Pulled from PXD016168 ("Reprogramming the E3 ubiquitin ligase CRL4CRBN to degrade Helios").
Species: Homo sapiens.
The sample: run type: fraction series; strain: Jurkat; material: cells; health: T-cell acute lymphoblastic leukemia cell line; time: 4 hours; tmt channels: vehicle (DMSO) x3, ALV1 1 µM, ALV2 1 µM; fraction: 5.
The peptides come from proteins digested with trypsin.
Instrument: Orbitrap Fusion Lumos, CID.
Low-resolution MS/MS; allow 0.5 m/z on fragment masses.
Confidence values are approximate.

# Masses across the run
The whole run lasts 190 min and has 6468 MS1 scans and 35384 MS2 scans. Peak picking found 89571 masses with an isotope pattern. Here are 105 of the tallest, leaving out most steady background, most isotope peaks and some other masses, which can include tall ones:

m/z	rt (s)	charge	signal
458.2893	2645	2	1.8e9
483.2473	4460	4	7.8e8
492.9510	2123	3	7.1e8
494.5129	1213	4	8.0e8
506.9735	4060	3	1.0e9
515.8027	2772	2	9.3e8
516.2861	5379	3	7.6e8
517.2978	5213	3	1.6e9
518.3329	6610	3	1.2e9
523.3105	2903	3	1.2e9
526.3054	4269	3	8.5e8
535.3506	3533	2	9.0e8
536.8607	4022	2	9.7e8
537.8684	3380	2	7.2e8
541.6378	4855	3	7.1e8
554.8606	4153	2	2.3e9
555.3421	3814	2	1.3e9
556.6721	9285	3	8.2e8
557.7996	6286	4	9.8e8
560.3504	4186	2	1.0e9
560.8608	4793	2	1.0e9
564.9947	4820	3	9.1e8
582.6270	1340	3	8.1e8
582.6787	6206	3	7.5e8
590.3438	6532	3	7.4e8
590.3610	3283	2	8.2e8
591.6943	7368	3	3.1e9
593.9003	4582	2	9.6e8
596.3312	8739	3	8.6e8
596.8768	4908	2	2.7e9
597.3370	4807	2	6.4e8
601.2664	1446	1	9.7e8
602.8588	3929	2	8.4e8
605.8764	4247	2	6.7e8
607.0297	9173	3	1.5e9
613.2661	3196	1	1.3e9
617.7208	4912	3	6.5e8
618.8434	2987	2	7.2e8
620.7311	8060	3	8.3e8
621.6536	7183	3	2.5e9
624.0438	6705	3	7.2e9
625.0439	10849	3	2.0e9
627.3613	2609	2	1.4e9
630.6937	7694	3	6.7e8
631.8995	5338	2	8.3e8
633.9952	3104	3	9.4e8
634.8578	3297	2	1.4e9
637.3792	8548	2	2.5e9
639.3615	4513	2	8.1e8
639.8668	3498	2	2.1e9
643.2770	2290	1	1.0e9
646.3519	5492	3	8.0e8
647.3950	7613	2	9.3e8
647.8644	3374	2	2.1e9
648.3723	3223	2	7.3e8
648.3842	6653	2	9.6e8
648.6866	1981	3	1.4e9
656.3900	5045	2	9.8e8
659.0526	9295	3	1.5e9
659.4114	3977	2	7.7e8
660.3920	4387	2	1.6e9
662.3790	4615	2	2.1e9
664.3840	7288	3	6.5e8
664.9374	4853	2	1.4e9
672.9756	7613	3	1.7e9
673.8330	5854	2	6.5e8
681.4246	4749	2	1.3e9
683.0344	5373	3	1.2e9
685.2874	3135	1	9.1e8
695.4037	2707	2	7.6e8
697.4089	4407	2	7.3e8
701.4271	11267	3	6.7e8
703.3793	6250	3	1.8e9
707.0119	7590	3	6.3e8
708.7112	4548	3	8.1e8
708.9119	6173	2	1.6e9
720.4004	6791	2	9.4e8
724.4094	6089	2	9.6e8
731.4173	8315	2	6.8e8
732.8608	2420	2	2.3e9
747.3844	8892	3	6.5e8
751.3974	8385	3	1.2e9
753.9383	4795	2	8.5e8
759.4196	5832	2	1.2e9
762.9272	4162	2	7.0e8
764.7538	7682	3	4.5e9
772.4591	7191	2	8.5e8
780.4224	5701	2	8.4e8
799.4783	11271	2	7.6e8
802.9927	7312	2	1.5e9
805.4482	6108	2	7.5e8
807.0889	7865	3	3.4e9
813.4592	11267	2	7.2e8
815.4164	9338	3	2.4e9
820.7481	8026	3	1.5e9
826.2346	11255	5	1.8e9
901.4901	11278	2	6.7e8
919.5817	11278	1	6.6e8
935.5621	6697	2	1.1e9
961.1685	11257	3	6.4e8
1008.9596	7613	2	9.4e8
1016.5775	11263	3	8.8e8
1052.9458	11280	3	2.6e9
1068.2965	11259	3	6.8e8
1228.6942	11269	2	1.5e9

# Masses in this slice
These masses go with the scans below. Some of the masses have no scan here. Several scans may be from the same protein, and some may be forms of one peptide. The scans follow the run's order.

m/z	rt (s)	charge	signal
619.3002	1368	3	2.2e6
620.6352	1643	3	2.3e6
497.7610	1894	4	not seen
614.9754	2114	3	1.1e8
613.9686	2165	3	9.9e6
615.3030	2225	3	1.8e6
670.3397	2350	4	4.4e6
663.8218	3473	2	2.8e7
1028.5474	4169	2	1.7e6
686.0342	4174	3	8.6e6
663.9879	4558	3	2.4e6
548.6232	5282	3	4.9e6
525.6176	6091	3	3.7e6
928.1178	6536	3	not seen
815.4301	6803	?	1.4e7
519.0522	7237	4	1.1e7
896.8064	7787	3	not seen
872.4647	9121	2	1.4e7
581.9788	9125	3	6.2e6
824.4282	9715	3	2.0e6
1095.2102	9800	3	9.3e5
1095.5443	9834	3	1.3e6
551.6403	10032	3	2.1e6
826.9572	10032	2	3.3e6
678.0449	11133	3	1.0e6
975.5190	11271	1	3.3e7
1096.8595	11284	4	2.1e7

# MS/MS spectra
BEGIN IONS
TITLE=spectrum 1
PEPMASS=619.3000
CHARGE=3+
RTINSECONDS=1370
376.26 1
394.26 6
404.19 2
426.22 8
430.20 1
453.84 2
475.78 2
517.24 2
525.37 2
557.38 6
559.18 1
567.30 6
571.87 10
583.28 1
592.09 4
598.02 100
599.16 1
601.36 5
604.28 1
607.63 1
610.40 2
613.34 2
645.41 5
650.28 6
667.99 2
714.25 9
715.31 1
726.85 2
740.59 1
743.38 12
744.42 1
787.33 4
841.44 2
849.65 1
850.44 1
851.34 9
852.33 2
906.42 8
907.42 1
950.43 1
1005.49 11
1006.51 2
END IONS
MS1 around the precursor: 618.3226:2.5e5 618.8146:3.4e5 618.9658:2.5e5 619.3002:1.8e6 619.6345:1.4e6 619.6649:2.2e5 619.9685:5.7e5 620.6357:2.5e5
Candidate peptides:
#1 (tmt)-AESPEYVHM(ox)YTQR, 99%
From: Serine protease FAM111A (FAM111A, Q96PZ2)
Ion assignments: y6++ (426.22), y7++ (475.78), y8++ (557.38), y4 (567.30), b8++ (571.87), b9++ (645.41), y5 (714.25), y5 isotope (715.31), b5 (743.38), b5 isotope (744.42), y6 (851.34), y6 isotope (852.33), b6 (906.42), b6 isotope (907.42), b7 (1005.49), b7 isotope (1006.51)

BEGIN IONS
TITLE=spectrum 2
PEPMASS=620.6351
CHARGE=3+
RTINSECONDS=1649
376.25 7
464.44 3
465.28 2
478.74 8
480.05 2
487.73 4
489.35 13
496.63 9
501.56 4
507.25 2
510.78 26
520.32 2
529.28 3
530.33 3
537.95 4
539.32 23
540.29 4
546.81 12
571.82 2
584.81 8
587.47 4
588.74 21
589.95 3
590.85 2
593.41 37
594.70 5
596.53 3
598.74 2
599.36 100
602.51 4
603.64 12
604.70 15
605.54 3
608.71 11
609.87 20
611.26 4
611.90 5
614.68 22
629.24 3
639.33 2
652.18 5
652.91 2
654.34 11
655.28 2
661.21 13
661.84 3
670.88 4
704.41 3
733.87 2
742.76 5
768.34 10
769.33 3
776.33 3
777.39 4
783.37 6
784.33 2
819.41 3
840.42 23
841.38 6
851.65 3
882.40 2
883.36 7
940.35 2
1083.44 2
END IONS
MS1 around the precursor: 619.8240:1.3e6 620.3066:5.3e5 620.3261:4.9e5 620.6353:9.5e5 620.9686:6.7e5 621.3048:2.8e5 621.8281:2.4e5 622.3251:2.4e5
Candidate peptides:
#1 (tmt)-YM(ox)VEN(deam)HGEDYK(tmt), 98%
From: Nucleolar protein 16 (NOP16, Q9Y3C1)
Ion assignments: y1 (376.25), y6++ (489.35), b6++ (510.78), y2 (539.32), y7++ (546.81), b8++ (603.64), prec-H2O+++ (614.68), b3 (639.33), y3 (654.34), y3 isotope (655.28), b9++ or y9++ (661.21), b10++ (742.76), b4 (768.34), b4 isotope (769.33), y4 (783.37), y4 isotope (784.33), y5 (840.42), y5 isotope (841.38), b5 (883.36)

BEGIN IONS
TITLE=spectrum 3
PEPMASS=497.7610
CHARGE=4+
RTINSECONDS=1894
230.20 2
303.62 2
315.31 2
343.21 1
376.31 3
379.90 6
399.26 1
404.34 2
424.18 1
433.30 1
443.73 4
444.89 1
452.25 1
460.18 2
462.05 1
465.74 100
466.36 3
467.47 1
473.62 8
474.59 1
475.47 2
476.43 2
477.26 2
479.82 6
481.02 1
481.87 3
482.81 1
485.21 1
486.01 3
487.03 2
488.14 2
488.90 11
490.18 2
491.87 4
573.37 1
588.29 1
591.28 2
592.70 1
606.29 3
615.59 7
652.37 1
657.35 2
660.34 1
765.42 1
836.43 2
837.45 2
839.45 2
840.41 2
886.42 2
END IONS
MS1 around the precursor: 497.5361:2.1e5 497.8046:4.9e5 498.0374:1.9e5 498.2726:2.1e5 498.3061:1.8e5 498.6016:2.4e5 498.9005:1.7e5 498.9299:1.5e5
Candidate peptides:
#1 (tmt)-ELGVGQMDWGNNLGLR, 30%
#2 something unlisted, 70%
From: 182 kDa tankyrase-1-binding protein (TNKS1BP1, Q9C0C2), if the peptide is right
Ion assignments: y8++ (465.74)

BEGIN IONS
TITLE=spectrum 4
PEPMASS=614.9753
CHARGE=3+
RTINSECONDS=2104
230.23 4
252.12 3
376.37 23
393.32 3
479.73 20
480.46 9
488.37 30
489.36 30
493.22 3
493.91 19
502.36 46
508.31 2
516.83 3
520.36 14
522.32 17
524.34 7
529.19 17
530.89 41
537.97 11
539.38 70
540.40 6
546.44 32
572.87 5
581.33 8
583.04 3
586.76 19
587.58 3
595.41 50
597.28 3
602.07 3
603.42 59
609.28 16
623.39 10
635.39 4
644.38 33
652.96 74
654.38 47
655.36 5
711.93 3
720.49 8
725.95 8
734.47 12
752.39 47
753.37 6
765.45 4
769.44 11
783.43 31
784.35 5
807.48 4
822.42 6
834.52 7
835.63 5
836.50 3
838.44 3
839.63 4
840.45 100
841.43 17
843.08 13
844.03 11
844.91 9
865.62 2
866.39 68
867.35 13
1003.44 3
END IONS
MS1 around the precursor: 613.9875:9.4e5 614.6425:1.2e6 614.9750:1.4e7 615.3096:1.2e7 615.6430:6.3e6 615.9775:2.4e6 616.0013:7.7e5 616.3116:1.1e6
Against scan 2, the neutral mass is about 16.98 Da lighter. Shared peaks include scan 2's y1, y2, y3, y4, y5, y6++ and y7++. Moved by the same mass, divided by the ion's charge: scan 2's b5 to 866.39, b6++ to 502.36.
Candidate peptides:
#1 (tmt)-YMVENHGEDYK(tmt), 99%
From: Nucleolar protein 16 (NOP16, Q9Y3C1)
Ion assignments: y1 (376.37), b1 (393.32), y6-H2O++ (480.46), y6++ (489.36), b6-H2O++ (493.22), b6++ (502.36), b2 (524.34), b7++ (530.89), y2 (539.38), y2 isotope (540.40), y7++ (546.44), b8-NH3++ or b8-H2O++ (586.76), a3 or b8++ (595.41), prec-H2O+++ (609.28), b3 (623.39), b9++ (652.96), y3 (654.38), y3 isotope (655.36), b10++ or b4-H2O (734.47), b4 (752.39), b4 isotope (753.37), y4-H2O (765.45), y4 (783.43), y4 isotope (784.35), y5-H2O (822.42), y5 (840.45), y5 isotope (841.43), b5 (866.39), b5 isotope (867.35), b6 (1003.44)

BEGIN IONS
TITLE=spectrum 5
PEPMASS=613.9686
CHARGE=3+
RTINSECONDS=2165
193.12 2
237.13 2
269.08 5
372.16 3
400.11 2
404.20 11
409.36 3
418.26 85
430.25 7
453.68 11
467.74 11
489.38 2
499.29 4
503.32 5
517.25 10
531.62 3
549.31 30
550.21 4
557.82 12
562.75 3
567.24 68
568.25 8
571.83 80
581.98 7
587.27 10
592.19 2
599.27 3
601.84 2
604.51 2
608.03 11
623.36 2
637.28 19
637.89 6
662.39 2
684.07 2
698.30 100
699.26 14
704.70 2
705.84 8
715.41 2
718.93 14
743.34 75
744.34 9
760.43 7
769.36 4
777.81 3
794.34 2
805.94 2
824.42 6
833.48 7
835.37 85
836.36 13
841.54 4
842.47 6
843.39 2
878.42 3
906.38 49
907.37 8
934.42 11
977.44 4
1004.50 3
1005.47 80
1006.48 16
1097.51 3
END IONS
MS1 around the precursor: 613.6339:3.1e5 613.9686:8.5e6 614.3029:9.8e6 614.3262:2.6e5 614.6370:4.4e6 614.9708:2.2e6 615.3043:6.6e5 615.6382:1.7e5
Relative to scan 1, this peptide measures about 15.99 Da lighter. Shared peaks include scan 1's b5, b6, b7, b8++ and y4. Shifted by that mass, divided by the ion's charge: that scan's b9++ to 637.28, y5 to 698.30, y6 to 835.37, y6++ to 418.26, y7++ to 467.74.
Candidate peptides:
#1 (tmt)-AESPEYVHMYTQR, 99%
From: Serine protease FAM111A (FAM111A, Q96PZ2)
Ion assignments: y3 (404.20), y6++ (418.26), b2 (430.25), b6++ (453.68), y7++ (467.74), b3-H2O (499.29), b7++ (503.32), b3 (517.25), y8++ or y4-H2O (549.31), b8-H2O++ (562.75), y4 (567.24), y4 isotope (568.25), b8++ (571.83), prec-H2O+++ (608.03), b9++ (637.28), y10++ (662.39), y5 (698.30), y5 isotope (699.26), y11++ (705.84), b10++ (718.93), b5 (743.34), b5 isotope (744.34), b11++ (769.36), b12++ (833.48), y6 (835.37), y6 isotope (836.36), b6 (906.38), b6 isotope (907.37), y7 (934.42), b7 (1005.47), b7 isotope (1006.48), y8 (1097.51)

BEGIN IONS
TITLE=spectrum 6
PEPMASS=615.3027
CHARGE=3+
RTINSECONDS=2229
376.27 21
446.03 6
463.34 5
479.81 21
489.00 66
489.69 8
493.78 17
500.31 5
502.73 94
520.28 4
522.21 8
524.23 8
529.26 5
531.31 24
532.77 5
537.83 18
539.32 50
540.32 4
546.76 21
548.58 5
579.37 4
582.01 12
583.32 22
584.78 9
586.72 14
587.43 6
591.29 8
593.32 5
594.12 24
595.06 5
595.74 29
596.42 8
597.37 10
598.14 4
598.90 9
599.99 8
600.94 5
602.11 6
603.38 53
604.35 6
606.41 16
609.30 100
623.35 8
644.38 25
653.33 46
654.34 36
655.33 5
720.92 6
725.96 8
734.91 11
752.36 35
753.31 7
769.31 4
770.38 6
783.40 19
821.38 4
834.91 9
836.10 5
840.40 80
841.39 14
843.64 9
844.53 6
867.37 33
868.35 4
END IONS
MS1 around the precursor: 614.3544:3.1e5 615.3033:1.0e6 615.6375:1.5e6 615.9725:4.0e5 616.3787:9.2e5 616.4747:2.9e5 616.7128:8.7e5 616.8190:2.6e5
Relative to scan 4, the neutral mass is about 0.98 Da heavier. Recurring here: scan 4's b9++, y1, y2, y3, y4, y5, y6++ and y7++.
Candidate peptides:
#1 (tmt)-YMVEN(deam)HGEDYK(tmt), 98%
From: Nucleolar protein 16 (NOP16, Q9Y3C1)
Ion assignments: y1 (376.27), y6++ (489.00), b6-H2O++ (493.78), b6++ (502.73), b2 (524.23), b7++ (531.31), y2 (539.32), y2 isotope (540.32), y7++ (546.76), b8-H2O++ (586.72), b8++ (595.74), prec-H2O+++ (609.30), b3 (623.35), b9-H2O++ (644.38), b9++ (653.33), y3 (654.34), y3 isotope (655.33), b10-H2O++ (725.96), b10++ (734.91), b4 (752.36), b4 isotope (753.31), y4 (783.40), y5 (840.40), y5 isotope (841.39), b5 (867.37), b5 isotope (868.35)

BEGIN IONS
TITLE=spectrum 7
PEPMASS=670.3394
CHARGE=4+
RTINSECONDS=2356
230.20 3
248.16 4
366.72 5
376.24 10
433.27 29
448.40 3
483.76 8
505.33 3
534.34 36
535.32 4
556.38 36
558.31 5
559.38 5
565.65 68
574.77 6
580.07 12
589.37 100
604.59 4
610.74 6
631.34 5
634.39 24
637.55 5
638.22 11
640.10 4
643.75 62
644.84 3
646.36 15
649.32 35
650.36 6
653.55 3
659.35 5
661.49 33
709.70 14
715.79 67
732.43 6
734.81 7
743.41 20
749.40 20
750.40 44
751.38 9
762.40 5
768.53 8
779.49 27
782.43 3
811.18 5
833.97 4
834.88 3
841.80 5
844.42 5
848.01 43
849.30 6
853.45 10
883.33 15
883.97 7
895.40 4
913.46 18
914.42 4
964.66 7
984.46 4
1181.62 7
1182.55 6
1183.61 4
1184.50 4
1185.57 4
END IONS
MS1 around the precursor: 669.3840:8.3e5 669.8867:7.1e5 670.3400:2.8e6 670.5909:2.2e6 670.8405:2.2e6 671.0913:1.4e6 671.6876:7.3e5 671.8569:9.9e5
Candidate peptides:
#1 (tmt)-DSLGTYSSRDVSLGDWEFGK(tmt) at M+1, 90%
From: 182 kDa tankyrase-1-binding protein (TNKS1BP1, Q9C0C2)
Ion assignments: y1 (376.24), y2 (433.27), y5++ (448.40), y7++ (534.34), y3 (580.07), y9++ (634.39), b12++ or y18+++ (749.40), b15-H2O++ or b15-NH3++ (883.33), y5 (895.40)

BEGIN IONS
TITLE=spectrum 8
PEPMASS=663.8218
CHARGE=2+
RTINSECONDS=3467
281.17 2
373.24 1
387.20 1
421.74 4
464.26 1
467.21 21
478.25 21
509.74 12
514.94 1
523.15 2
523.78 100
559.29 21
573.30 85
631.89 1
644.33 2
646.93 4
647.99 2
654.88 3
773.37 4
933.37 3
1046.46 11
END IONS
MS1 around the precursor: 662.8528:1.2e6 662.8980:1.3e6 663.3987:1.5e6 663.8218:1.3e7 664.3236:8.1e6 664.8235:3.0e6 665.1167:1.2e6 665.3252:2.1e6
Candidate peptides:
#1 (tmt)-HNYEC(cam)LVY, 99%
From: X-ray repair cross-complementing protein 5 (XRCC5, P13010)
Ion assignments: y2 (281.17), b2-NH3 (464.26), b5++ (467.21), b6++ (523.78), b7++ (573.30), b3 (644.33), prec-H2O++ (654.88), b4 (773.37), b5 (933.37), b6 (1046.46)

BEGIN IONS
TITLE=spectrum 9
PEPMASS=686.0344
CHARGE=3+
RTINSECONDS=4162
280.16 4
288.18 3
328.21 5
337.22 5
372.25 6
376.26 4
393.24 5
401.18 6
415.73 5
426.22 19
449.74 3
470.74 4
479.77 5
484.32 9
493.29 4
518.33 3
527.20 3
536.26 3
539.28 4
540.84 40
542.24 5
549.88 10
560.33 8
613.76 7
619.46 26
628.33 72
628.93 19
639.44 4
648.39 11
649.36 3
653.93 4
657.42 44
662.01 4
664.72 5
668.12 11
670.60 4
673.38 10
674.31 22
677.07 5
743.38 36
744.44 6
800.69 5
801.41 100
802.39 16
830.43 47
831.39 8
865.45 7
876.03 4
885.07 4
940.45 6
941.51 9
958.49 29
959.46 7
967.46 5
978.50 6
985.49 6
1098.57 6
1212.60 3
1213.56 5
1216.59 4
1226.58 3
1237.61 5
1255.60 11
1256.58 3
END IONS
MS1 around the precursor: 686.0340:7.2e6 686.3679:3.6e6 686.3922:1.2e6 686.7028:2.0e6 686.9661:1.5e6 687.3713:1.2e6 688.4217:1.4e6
Candidate peptides:
#1 (tmt)-NESLQPSLQSPQTELR, 99%
From: Kelch-like protein 22 (KLHL22, Q53GT1)
Ion assignments: y2 (288.18), y6++ (372.25), y7++ (415.73), y8++ (479.77), y4 (518.33), y9++ (536.26), b8-H2O++ (540.84), b3-H2O (542.24), b8++ (549.88), b3 (560.33), y11-H2O++ (619.46), y11++ (628.33), b10-H2O++ (648.39), b10++ (657.42), b4 (673.38), y6 (743.38), y6 isotope (744.44), b5 (801.41), b5 isotope (802.39), y7 (830.43), y7 isotope (831.39), b14++ (885.07), y8-H2O (940.45), b15++ or y8-NH3 (941.51), y8 (958.49), y8 isotope (959.46), b7-H2O (967.46), b7 (985.49), b8 (1098.57), b9 (1226.58), y11-H2O (1237.61), y11 (1255.60), y11 isotope (1256.58)

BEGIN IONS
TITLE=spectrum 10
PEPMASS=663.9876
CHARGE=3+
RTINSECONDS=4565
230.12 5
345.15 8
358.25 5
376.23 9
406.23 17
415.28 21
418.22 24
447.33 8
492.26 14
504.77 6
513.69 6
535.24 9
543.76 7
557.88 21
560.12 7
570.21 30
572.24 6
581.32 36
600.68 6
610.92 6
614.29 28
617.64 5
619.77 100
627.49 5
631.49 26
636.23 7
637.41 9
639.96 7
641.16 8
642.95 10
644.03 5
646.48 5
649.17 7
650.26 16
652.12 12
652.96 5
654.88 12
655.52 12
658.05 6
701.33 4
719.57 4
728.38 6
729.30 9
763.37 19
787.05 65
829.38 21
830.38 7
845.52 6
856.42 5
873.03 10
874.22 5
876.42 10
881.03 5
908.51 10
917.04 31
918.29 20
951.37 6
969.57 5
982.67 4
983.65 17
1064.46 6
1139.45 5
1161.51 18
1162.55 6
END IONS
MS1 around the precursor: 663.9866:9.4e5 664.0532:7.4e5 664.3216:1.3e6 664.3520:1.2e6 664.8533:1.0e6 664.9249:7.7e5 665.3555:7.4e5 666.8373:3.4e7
Candidate peptides:
#1 (tmt)-C(cam)HSSQPGMLLDSWSR, 99%
From: E3 ubiquitin-protein ligase HERC2 (HERC2, O95714)
Ion assignments: b5++ (415.28), b7++ (492.26), y4 (535.24), b8++ (557.88), y10-H2O++ (572.24), y10++ (581.32), b3 (614.29), y5 (650.26), b4 (701.33), b11++ (728.38), y6 (763.37), b5 (829.38), b5 isotope (830.38), y7 (876.42), b14++ or b6-H2O (908.51), y9 (1064.46), y10 (1161.51), y10 isotope (1162.55)

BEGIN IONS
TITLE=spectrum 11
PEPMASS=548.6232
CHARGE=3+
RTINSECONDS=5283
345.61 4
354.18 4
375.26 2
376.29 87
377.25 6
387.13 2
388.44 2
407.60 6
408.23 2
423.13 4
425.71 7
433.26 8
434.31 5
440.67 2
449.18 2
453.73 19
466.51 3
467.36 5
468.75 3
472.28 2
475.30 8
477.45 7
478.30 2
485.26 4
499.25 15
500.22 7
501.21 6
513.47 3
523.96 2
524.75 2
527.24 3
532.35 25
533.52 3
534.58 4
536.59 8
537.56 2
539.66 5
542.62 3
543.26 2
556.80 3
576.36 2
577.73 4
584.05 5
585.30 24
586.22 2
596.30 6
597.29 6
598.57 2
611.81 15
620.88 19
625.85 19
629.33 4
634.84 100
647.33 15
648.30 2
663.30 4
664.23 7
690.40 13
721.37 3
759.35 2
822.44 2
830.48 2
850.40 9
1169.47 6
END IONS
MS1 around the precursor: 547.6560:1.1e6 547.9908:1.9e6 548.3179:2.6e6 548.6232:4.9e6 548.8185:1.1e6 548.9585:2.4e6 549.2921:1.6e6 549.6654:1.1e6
Candidate peptides:
#1 (tmt)-LEAM(ox)C(cam)FDGVK(tmt), 99%
From: Eukaryotic translation initiation factor 1A, X-chromosomal (EIF1AX, P47813)
Ion assignments: y1 (376.29), y1 isotope (377.25), b5++ (425.71), b2 (472.28), y2 (475.30), b6++ (499.25), y3 (532.35), y3 isotope (533.52), b3 (543.26), b7++ (556.80), b8++ (585.30), b9-H2O++ (625.85), y4-H2O (629.33), b9++ (634.84), y4 (647.33), y4 isotope (648.30), b4 (690.40), b5 (850.40), b8 (1169.47)

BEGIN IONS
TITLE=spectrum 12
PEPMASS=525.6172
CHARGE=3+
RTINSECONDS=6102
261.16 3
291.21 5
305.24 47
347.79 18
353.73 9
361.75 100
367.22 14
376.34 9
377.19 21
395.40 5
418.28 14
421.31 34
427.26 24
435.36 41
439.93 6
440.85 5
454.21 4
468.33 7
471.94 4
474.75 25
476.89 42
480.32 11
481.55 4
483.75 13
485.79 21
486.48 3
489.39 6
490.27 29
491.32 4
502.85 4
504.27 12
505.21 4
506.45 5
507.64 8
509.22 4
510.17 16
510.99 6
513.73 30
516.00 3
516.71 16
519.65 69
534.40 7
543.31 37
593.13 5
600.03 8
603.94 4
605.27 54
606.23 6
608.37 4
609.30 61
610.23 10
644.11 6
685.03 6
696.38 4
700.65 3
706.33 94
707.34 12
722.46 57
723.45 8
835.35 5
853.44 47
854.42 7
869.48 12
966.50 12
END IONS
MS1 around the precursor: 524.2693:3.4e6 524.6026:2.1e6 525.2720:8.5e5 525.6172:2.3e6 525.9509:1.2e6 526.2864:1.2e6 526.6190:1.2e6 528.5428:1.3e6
Candidate peptides:
#1 (tmt)-HIEIFTDLS(fo)SR, 45%
#2 (tmt)-HIEIFTDLSS(fo)R, 45%
From: X-ray repair cross-complementing protein 5 (XRCC5, P13010)
Ion assignments (best match): b3++ (305.24), y6++ (353.73), b4++ (361.75), b1 (367.22), y3 (377.19), y7-H2O++ (418.28), y7++ (427.26), b5++ (435.36), y8-H2O++ (474.75), b6-H2O++ (476.89), b2 (480.32), y8++ (483.75), b6++ (485.79), y4 (490.27), y4 isotope (491.32), prec-H2O+++ (519.65), b7++ (543.31), b8++ (600.03), y5 (605.27), y5 isotope (606.23), b3 (609.30), b3 isotope (610.23), y6 (706.33), y6 isotope (707.34), b4 (722.46), b4 isotope (723.45), y7-H2O (835.35), y7 (853.44), y7 isotope (854.42), b5 (869.48), y8 (966.50)

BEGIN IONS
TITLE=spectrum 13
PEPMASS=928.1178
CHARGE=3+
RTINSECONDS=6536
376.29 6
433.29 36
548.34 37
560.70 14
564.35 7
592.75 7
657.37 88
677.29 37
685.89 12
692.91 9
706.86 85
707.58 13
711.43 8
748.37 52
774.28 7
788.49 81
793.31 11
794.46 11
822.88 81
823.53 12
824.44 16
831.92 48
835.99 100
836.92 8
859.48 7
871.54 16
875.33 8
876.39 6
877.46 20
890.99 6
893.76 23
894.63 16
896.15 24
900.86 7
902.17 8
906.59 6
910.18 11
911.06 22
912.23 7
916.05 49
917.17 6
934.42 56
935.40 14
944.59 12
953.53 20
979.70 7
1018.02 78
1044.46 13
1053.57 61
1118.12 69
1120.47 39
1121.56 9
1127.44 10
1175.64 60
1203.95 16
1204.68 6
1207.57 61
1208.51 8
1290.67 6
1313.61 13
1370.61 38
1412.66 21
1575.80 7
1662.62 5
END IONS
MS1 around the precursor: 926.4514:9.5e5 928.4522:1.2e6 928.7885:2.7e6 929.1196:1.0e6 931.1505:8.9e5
Candidate peptides:
#1 (tmt)-HC(cam)LALSSEGEVYSWGEAEDGK(tmt), 99%
From: E3 ubiquitin-protein ligase HERC2 (HERC2, O95714)
Ion assignments: y1 (376.29), y2 (433.29), y3 (548.34), y8++ (560.70), b8++ (564.35), b9++ (592.75), b10++ (657.37), y4 (677.29), y10++ (685.89), b11++ (706.86), b4 (711.43), y5 (748.37), b12++ (788.49), b13-H2O++ (822.88), b5 (824.44), b13++ (831.92), y6-H2O (859.48), y6 (877.46), b14-H2O++ (916.05), y7 (934.42), y7 isotope (935.40), b15-H2O++ (944.59), b15++ (953.53), b16++ (1018.02), b17-H2O++ (1044.46), b17++ (1053.57), b18++ (1118.12), y8 (1120.47), y8 isotope (1121.56), b8 (1127.44), b19++ (1175.64), b20++ (1203.95), y9 (1207.57), b10 (1313.61), y10 (1370.61), b11 (1412.66), b12 (1575.80), b13 (1662.62)

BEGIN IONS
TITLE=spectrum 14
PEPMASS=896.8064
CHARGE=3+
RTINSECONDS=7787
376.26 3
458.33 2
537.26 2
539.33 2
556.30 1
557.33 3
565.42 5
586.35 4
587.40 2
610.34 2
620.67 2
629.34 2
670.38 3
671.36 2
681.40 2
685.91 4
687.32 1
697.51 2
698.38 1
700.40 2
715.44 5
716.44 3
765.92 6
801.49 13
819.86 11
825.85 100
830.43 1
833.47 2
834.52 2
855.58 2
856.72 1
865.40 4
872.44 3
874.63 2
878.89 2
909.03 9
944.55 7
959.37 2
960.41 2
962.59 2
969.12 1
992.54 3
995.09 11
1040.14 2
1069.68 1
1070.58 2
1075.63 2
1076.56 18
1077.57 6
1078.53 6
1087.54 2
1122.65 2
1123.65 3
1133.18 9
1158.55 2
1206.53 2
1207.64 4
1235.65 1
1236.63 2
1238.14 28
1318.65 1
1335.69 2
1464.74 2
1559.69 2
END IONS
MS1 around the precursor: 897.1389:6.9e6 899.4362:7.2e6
Candidate peptides:
#1 NVPILYTASQAC(cam)LQHPDVAAYK(tmt), 99%
From: Catenin alpha-1 (CTNNA1, P35221)
Ion assignments: y1 (376.26), y8++ (565.42), y3 (610.34), y9++ (629.34), y10++ (685.91), b6 (700.40), y11++ (765.92), b7 or y12++ (801.49), y20-H2O+++ (819.86), y20+++ (825.85), y13++ (865.40), b8 (872.44), y14++ (909.03), y15++ (944.55), y7 (992.54), y16++ (995.09), b20++ (1075.63), y17++ (1076.56), y18++ (1133.18), b11 (1158.55), y20++ (1238.14), b12 (1318.65)

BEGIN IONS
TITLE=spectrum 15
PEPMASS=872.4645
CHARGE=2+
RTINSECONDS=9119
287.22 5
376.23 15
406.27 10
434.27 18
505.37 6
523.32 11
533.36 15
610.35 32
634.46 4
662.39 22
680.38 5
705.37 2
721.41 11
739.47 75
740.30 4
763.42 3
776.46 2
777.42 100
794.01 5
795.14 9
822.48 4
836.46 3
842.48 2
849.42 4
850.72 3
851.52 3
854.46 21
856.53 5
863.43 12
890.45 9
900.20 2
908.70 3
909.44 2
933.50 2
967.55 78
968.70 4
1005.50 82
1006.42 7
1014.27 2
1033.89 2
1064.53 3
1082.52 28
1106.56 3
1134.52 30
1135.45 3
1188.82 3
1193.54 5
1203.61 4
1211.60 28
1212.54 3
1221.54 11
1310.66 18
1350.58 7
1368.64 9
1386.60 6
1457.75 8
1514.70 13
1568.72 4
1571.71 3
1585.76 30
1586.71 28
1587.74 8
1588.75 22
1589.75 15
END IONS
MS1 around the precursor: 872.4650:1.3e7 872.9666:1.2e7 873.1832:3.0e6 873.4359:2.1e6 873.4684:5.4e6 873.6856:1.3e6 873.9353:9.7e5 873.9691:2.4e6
Candidate peptides:
#1 (tmt)-GFVEDLDESFK(tmt), 99%
From: Protein disulfide-isomerase TMX3 (TMX3, Q96JJ7)
Ion assignments: b1 (287.22), y1 (376.23), a2 (406.27), b2 (434.27), y2 (523.32), b3 (533.36), y3 (610.35), a4 (634.46), b4 (662.39), y4-H2O (721.41), y4 (739.47), y4 isotope (740.30), b5 (777.42), y5-H2O (836.46), y5 (854.46), prec-H2O++ (863.43), b6 (890.45), y6 (967.55), y6 isotope (968.70), b7 (1005.50), b7 isotope (1006.42), y7-H2O (1064.53), y7 (1082.52), a8 (1106.56), b8 (1134.52), b8 isotope (1135.45), b9-H2O (1203.61), y8 (1211.60), y8 isotope (1212.54), b9 (1221.54), y9 (1310.66), b10-H2O (1350.58), b10 (1368.64), y10 (1457.75)

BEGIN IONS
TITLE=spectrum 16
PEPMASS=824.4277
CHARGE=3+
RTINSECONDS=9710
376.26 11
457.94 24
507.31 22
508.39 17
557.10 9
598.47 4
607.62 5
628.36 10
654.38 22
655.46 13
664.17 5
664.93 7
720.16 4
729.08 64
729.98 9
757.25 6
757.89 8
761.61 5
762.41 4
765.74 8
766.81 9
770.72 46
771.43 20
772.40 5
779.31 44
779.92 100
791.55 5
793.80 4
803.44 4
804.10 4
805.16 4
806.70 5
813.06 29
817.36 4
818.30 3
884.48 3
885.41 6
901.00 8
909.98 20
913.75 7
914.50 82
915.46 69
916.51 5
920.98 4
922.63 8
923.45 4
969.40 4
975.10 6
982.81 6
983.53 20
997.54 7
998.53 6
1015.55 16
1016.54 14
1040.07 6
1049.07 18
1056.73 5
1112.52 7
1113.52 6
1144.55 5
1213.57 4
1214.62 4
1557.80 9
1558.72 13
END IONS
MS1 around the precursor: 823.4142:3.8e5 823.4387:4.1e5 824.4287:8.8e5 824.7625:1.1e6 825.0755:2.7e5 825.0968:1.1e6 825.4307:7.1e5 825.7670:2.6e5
Candidate peptides:
#1 (tmt)-HIEQFLDTNETPYFMK(tmt), 99%
From: X-ray repair cross-complementing protein 5 (XRCC5, P13010)
Ion assignments: y1 (376.26), y5++ (457.94), y2 (507.31), b7++ (557.10), b8-H2O++ (598.47), b8++ (607.62), y3 (654.38), b10++ (729.08), b11++ (779.31), y4 (817.36), b5 (884.48), y5 (914.50), y6 (1015.55), b7 (1112.52), b7 isotope (1113.52), y7 (1144.55), b8 (1213.57), b8 isotope (1214.62), b11 (1557.80)

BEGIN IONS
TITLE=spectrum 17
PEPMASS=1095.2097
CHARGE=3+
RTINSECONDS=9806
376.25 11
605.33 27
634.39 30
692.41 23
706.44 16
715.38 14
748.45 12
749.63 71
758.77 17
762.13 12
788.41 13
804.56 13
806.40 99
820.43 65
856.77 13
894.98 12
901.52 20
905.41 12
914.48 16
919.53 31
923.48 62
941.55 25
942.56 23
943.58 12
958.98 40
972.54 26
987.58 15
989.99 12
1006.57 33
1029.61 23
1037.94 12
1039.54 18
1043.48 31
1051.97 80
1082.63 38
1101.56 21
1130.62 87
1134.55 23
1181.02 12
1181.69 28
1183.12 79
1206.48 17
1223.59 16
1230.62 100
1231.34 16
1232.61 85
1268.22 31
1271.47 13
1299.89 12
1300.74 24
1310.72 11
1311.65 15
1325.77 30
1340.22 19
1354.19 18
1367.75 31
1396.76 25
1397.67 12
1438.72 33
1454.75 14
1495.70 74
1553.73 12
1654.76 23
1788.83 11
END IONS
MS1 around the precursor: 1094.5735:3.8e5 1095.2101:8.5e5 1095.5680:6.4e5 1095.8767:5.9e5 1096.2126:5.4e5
Candidate peptides:
#1 (tmt)-AMC(cam)VLAGSDHSASLTDAGEVYVWGSNK(tmt), 99%
From: Secretion-regulating guanine nucleotide exchange factor (SERGEF, Q9UGK8)
Ion assignments: y1 (376.25), y4 (634.39), b12++ (715.38), b13++ (758.77), b5 (804.56), b14-H2O++ (806.40), y5 (820.43), y6-H2O (901.52), b7-H2O or b16-H2O++ (914.48), y6 (919.53), b16++ (923.48), b17++ (958.98), b18++ (987.58), b19++ (1051.97), y7 (1082.63), b20++ (1101.56), b9 (1134.55), y8 (1181.69), b21++ (1183.12), b22-H2O++ (1223.59), b22++ (1232.61), y9 (1310.72), b23++ (1325.77), b24++ (1354.19), y10 (1367.75), y11 (1438.72), b26++ (1454.75), y12 (1553.73), y13 (1654.76)

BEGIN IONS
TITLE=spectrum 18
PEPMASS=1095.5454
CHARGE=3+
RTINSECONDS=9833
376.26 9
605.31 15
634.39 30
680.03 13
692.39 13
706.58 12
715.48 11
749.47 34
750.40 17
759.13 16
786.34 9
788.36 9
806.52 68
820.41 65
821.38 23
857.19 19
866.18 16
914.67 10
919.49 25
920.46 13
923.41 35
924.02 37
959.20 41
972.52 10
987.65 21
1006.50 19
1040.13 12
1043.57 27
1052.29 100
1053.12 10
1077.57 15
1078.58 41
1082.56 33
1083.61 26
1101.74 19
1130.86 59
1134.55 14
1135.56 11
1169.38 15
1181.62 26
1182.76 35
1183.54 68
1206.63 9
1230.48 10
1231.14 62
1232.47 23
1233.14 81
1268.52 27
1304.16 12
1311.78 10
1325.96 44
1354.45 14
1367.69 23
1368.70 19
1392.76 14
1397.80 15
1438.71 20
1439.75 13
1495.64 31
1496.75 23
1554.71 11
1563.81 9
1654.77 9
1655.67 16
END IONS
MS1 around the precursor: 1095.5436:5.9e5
Candidate peptides:
#1 (tmt)-AMC(cam)VLAGSDHSASLTDAGEVYVWGSNK(tmt) at M+1, 99%
From: Secretion-regulating guanine nucleotide exchange factor (SERGEF, Q9UGK8)
Ion assignments: y1 (376.26), y4 (634.39), b11++ (680.03), b12++ (715.48), b13++ (759.13), b5-H2O (786.34), b14-H2O++ (806.52), y5 (820.41), y5 isotope (821.38), b15++ (866.18), y6 (919.49), y6 isotope (920.46), b16++ (923.41), b17++ (959.20), b18++ (987.65), b19++ (1052.29), y7 (1082.56), y7 isotope (1083.61), b20++ (1101.74), b9 (1134.55), b9 isotope (1135.56), y8 (1181.62), b21++ (1183.54), b22++ (1232.47), b23++ (1325.96), b24++ (1354.45), y10 (1367.69), y10 isotope (1368.70), b25++ (1397.80), y11 (1438.71), y11 isotope (1439.75), y13 (1654.77)

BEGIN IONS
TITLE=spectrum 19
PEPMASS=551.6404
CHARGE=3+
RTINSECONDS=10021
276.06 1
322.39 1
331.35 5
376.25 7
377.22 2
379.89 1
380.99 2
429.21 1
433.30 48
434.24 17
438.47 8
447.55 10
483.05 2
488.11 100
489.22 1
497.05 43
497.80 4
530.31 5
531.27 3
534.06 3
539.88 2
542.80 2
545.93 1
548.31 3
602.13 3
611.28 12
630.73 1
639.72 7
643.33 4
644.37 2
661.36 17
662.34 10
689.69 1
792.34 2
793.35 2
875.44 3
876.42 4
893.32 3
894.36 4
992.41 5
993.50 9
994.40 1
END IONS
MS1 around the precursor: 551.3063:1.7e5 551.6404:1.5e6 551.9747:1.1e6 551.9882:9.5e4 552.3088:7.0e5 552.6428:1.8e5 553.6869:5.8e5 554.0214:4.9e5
Candidate peptides:
#1 (tmt)-DGGFWTVIDGK(tmt), 99%
From: E3 ubiquitin-protein ligase HERC2 (HERC2, O95714)
Ion assignments: y4++ (331.35), y1 (376.25), y1 isotope (377.22), y2 (433.30), y2 isotope (434.24), b6-H2O++ (438.47), b6++ (447.55), b7-H2O++ (488.11), b7++ (497.05), y3-H2O (530.31), y3 (548.31), b9++ (611.28), y4-H2O (643.33), y4 (661.36), b5 (792.34), b6-H2O (875.44), b6 (893.32), b7 (992.41)

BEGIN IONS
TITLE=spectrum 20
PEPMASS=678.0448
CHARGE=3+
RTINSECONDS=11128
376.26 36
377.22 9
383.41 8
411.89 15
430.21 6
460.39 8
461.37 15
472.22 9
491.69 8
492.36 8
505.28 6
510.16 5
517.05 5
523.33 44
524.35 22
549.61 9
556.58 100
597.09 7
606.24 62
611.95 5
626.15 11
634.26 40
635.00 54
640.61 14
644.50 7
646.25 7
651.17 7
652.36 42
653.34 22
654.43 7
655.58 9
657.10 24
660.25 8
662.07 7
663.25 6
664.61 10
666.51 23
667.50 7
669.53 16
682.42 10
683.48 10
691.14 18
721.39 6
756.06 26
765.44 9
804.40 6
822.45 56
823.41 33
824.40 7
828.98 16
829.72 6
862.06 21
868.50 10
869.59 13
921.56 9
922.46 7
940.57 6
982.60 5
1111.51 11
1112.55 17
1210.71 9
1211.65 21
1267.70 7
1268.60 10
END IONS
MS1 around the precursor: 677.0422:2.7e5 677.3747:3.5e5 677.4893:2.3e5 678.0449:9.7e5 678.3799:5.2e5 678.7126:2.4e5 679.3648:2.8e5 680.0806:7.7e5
Candidate peptides:
#1 (tmt)-LEPIWNEVGLEM(ox)K(tmt), 99%
From: Protein disulfide-isomerase TMX3 (TMX3, Q96JJ7)
Ion assignments: y1 (376.26), y1 isotope (377.22), y4++ (383.41), y5++ (411.89), y6++ (461.37), b2 (472.22), b6++ (491.69), y2-H2O (505.28), y2 (523.33), b7++ (556.58), b8++ (606.24), b9++ (634.26), y3 (652.36), y3 isotope (653.34), b4 (682.42), b10++ (691.14), y4 (765.44), y5-H2O (804.40), y5 (822.45), y5 isotope (823.41), b12++ (828.98), b5 (868.50), y6 (921.56), b6 (982.60), b7 (1111.51), b8 (1210.71), b9 (1267.70)

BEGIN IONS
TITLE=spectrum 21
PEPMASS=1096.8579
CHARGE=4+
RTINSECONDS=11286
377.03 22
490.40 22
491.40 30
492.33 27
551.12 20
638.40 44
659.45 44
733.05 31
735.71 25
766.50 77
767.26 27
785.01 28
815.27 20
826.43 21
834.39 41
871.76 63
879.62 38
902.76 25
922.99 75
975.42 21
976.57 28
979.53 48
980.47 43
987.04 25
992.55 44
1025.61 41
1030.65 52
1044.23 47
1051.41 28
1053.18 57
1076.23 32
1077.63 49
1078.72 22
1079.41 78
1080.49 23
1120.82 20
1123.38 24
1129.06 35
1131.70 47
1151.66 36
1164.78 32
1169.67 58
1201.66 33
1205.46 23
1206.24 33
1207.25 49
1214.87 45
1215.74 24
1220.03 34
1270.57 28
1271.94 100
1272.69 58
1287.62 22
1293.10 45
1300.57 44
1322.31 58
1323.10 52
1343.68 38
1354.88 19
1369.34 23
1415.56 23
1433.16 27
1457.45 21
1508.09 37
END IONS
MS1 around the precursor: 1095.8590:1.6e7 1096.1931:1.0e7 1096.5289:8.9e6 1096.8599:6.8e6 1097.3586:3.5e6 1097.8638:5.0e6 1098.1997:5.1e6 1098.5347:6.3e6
Candidate peptides:
#1 (tmt)-NTTLGNSLQESLDELIQSQQITPQLALQVLLQFDK(tmt), 90%
From: Transcription initiation factor IIA subunit 2 (GTF2A2, P52657)
Ion assignments: y2 (491.40), y3 (638.40), b4 (659.45), y4 (766.50), y13++ (871.76), y5 (879.62), y6 (992.55), b8 (1030.65), y19-H2O++ (1205.46), b21++ (1271.94), b10 (1287.62), b22++ (1322.31)

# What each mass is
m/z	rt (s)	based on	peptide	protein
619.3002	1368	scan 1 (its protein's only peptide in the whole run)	(tmt)-AESPEYVHM(ox)YTQR	FAM111A (rests on one peptide)
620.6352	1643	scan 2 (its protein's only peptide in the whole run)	(tmt)-YM(ox)VEN(deam)HGEDYK(tmt)	NOP16 (rests on one peptide)
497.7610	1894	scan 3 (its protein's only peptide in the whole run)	(tmt)-ELGVGQMDWGNNLGLR (only a guess)	TNKS1BP1, if the peptide is right (rests on one peptide)
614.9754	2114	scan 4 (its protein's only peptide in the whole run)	(tmt)-YMVENHGEDYK(tmt)	NOP16 (rests on one peptide)
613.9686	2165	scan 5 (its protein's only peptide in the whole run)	(tmt)-AESPEYVHMYTQR	FAM111A (rests on one peptide)
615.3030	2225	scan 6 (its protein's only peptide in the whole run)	(tmt)-YMVEN(deam)HGEDYK(tmt)	NOP16 (rests on one peptide)
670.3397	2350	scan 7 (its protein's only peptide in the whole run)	(tmt)-DSLGTYSSRDVSLGDWEFGK(tmt) at M+1	TNKS1BP1 (rests on one peptide)
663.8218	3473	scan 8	(tmt)-HNYEC(cam)LVY	XRCC5
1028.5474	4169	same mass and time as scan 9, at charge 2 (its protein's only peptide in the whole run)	(tmt)-NESLQPSLQSPQTELR	KLHL22 (rests on one peptide)
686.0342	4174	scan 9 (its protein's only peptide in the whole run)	(tmt)-NESLQPSLQSPQTELR	KLHL22 (rests on one peptide)
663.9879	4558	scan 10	(tmt)-C(cam)HSSQPGMLLDSWSR	HERC2
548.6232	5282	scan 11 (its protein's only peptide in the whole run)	(tmt)-LEAM(ox)C(cam)FDGVK(tmt)	EIF1AX (rests on one peptide)
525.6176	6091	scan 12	(tmt)-HIEIFTDLS(fo)SR (site uncertain)	XRCC5
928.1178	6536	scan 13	(tmt)-HC(cam)LALSSEGEVYSWGEAEDGK(tmt)	HERC2
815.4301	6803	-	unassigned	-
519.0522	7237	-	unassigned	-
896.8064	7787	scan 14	NVPILYTASQAC(cam)LQHPDVAAYK(tmt)	CTNNA1
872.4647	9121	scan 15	(tmt)-GFVEDLDESFK(tmt)	TMX3
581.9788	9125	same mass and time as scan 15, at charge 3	(tmt)-GFVEDLDESFK(tmt)	TMX3
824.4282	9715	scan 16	(tmt)-HIEQFLDTNETPYFMK(tmt)	XRCC5
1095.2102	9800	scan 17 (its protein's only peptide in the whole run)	(tmt)-AMC(cam)VLAGSDHSASLTDAGEVYVWGSNK(tmt)	SERGEF (rests on one peptide)
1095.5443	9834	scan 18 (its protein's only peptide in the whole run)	(tmt)-AMC(cam)VLAGSDHSASLTDAGEVYVWGSNK(tmt) at M+1	SERGEF (rests on one peptide)
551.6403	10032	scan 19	(tmt)-DGGFWTVIDGK(tmt)	HERC2
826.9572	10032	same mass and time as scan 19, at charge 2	(tmt)-DGGFWTVIDGK(tmt)	HERC2
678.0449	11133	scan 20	(tmt)-LEPIWNEVGLEM(ox)K(tmt)	TMX3
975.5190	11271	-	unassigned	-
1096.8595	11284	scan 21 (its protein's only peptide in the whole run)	(tmt)-NTTLGNSLQESLDELIQSQQITPQLALQVLLQFDK(tmt)	GTF2A2 (rests on one peptide)

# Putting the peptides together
- Scans 8, 12 and 16: 3 peptides of X-ray repair cross-complementing protein 5 (XRCC5, P13010). These scans cover residues 131-141, 414-421 and 619-634 of its 732 residues.
- Scans 10, 13 and 19: 3 peptides of E3 ubiquitin-protein ligase HERC2 (HERC2, O95714). These scans cover residues 1221-1231, 2770-2784 and 4050-4070 of its 4834 residues.
- Scans 15 and 20: 2 peptides of Protein disulfide-isomerase TMX3 (TMX3, Q96JJ7). These scans cover residues 26-36 and 59-71 of its 454 residues.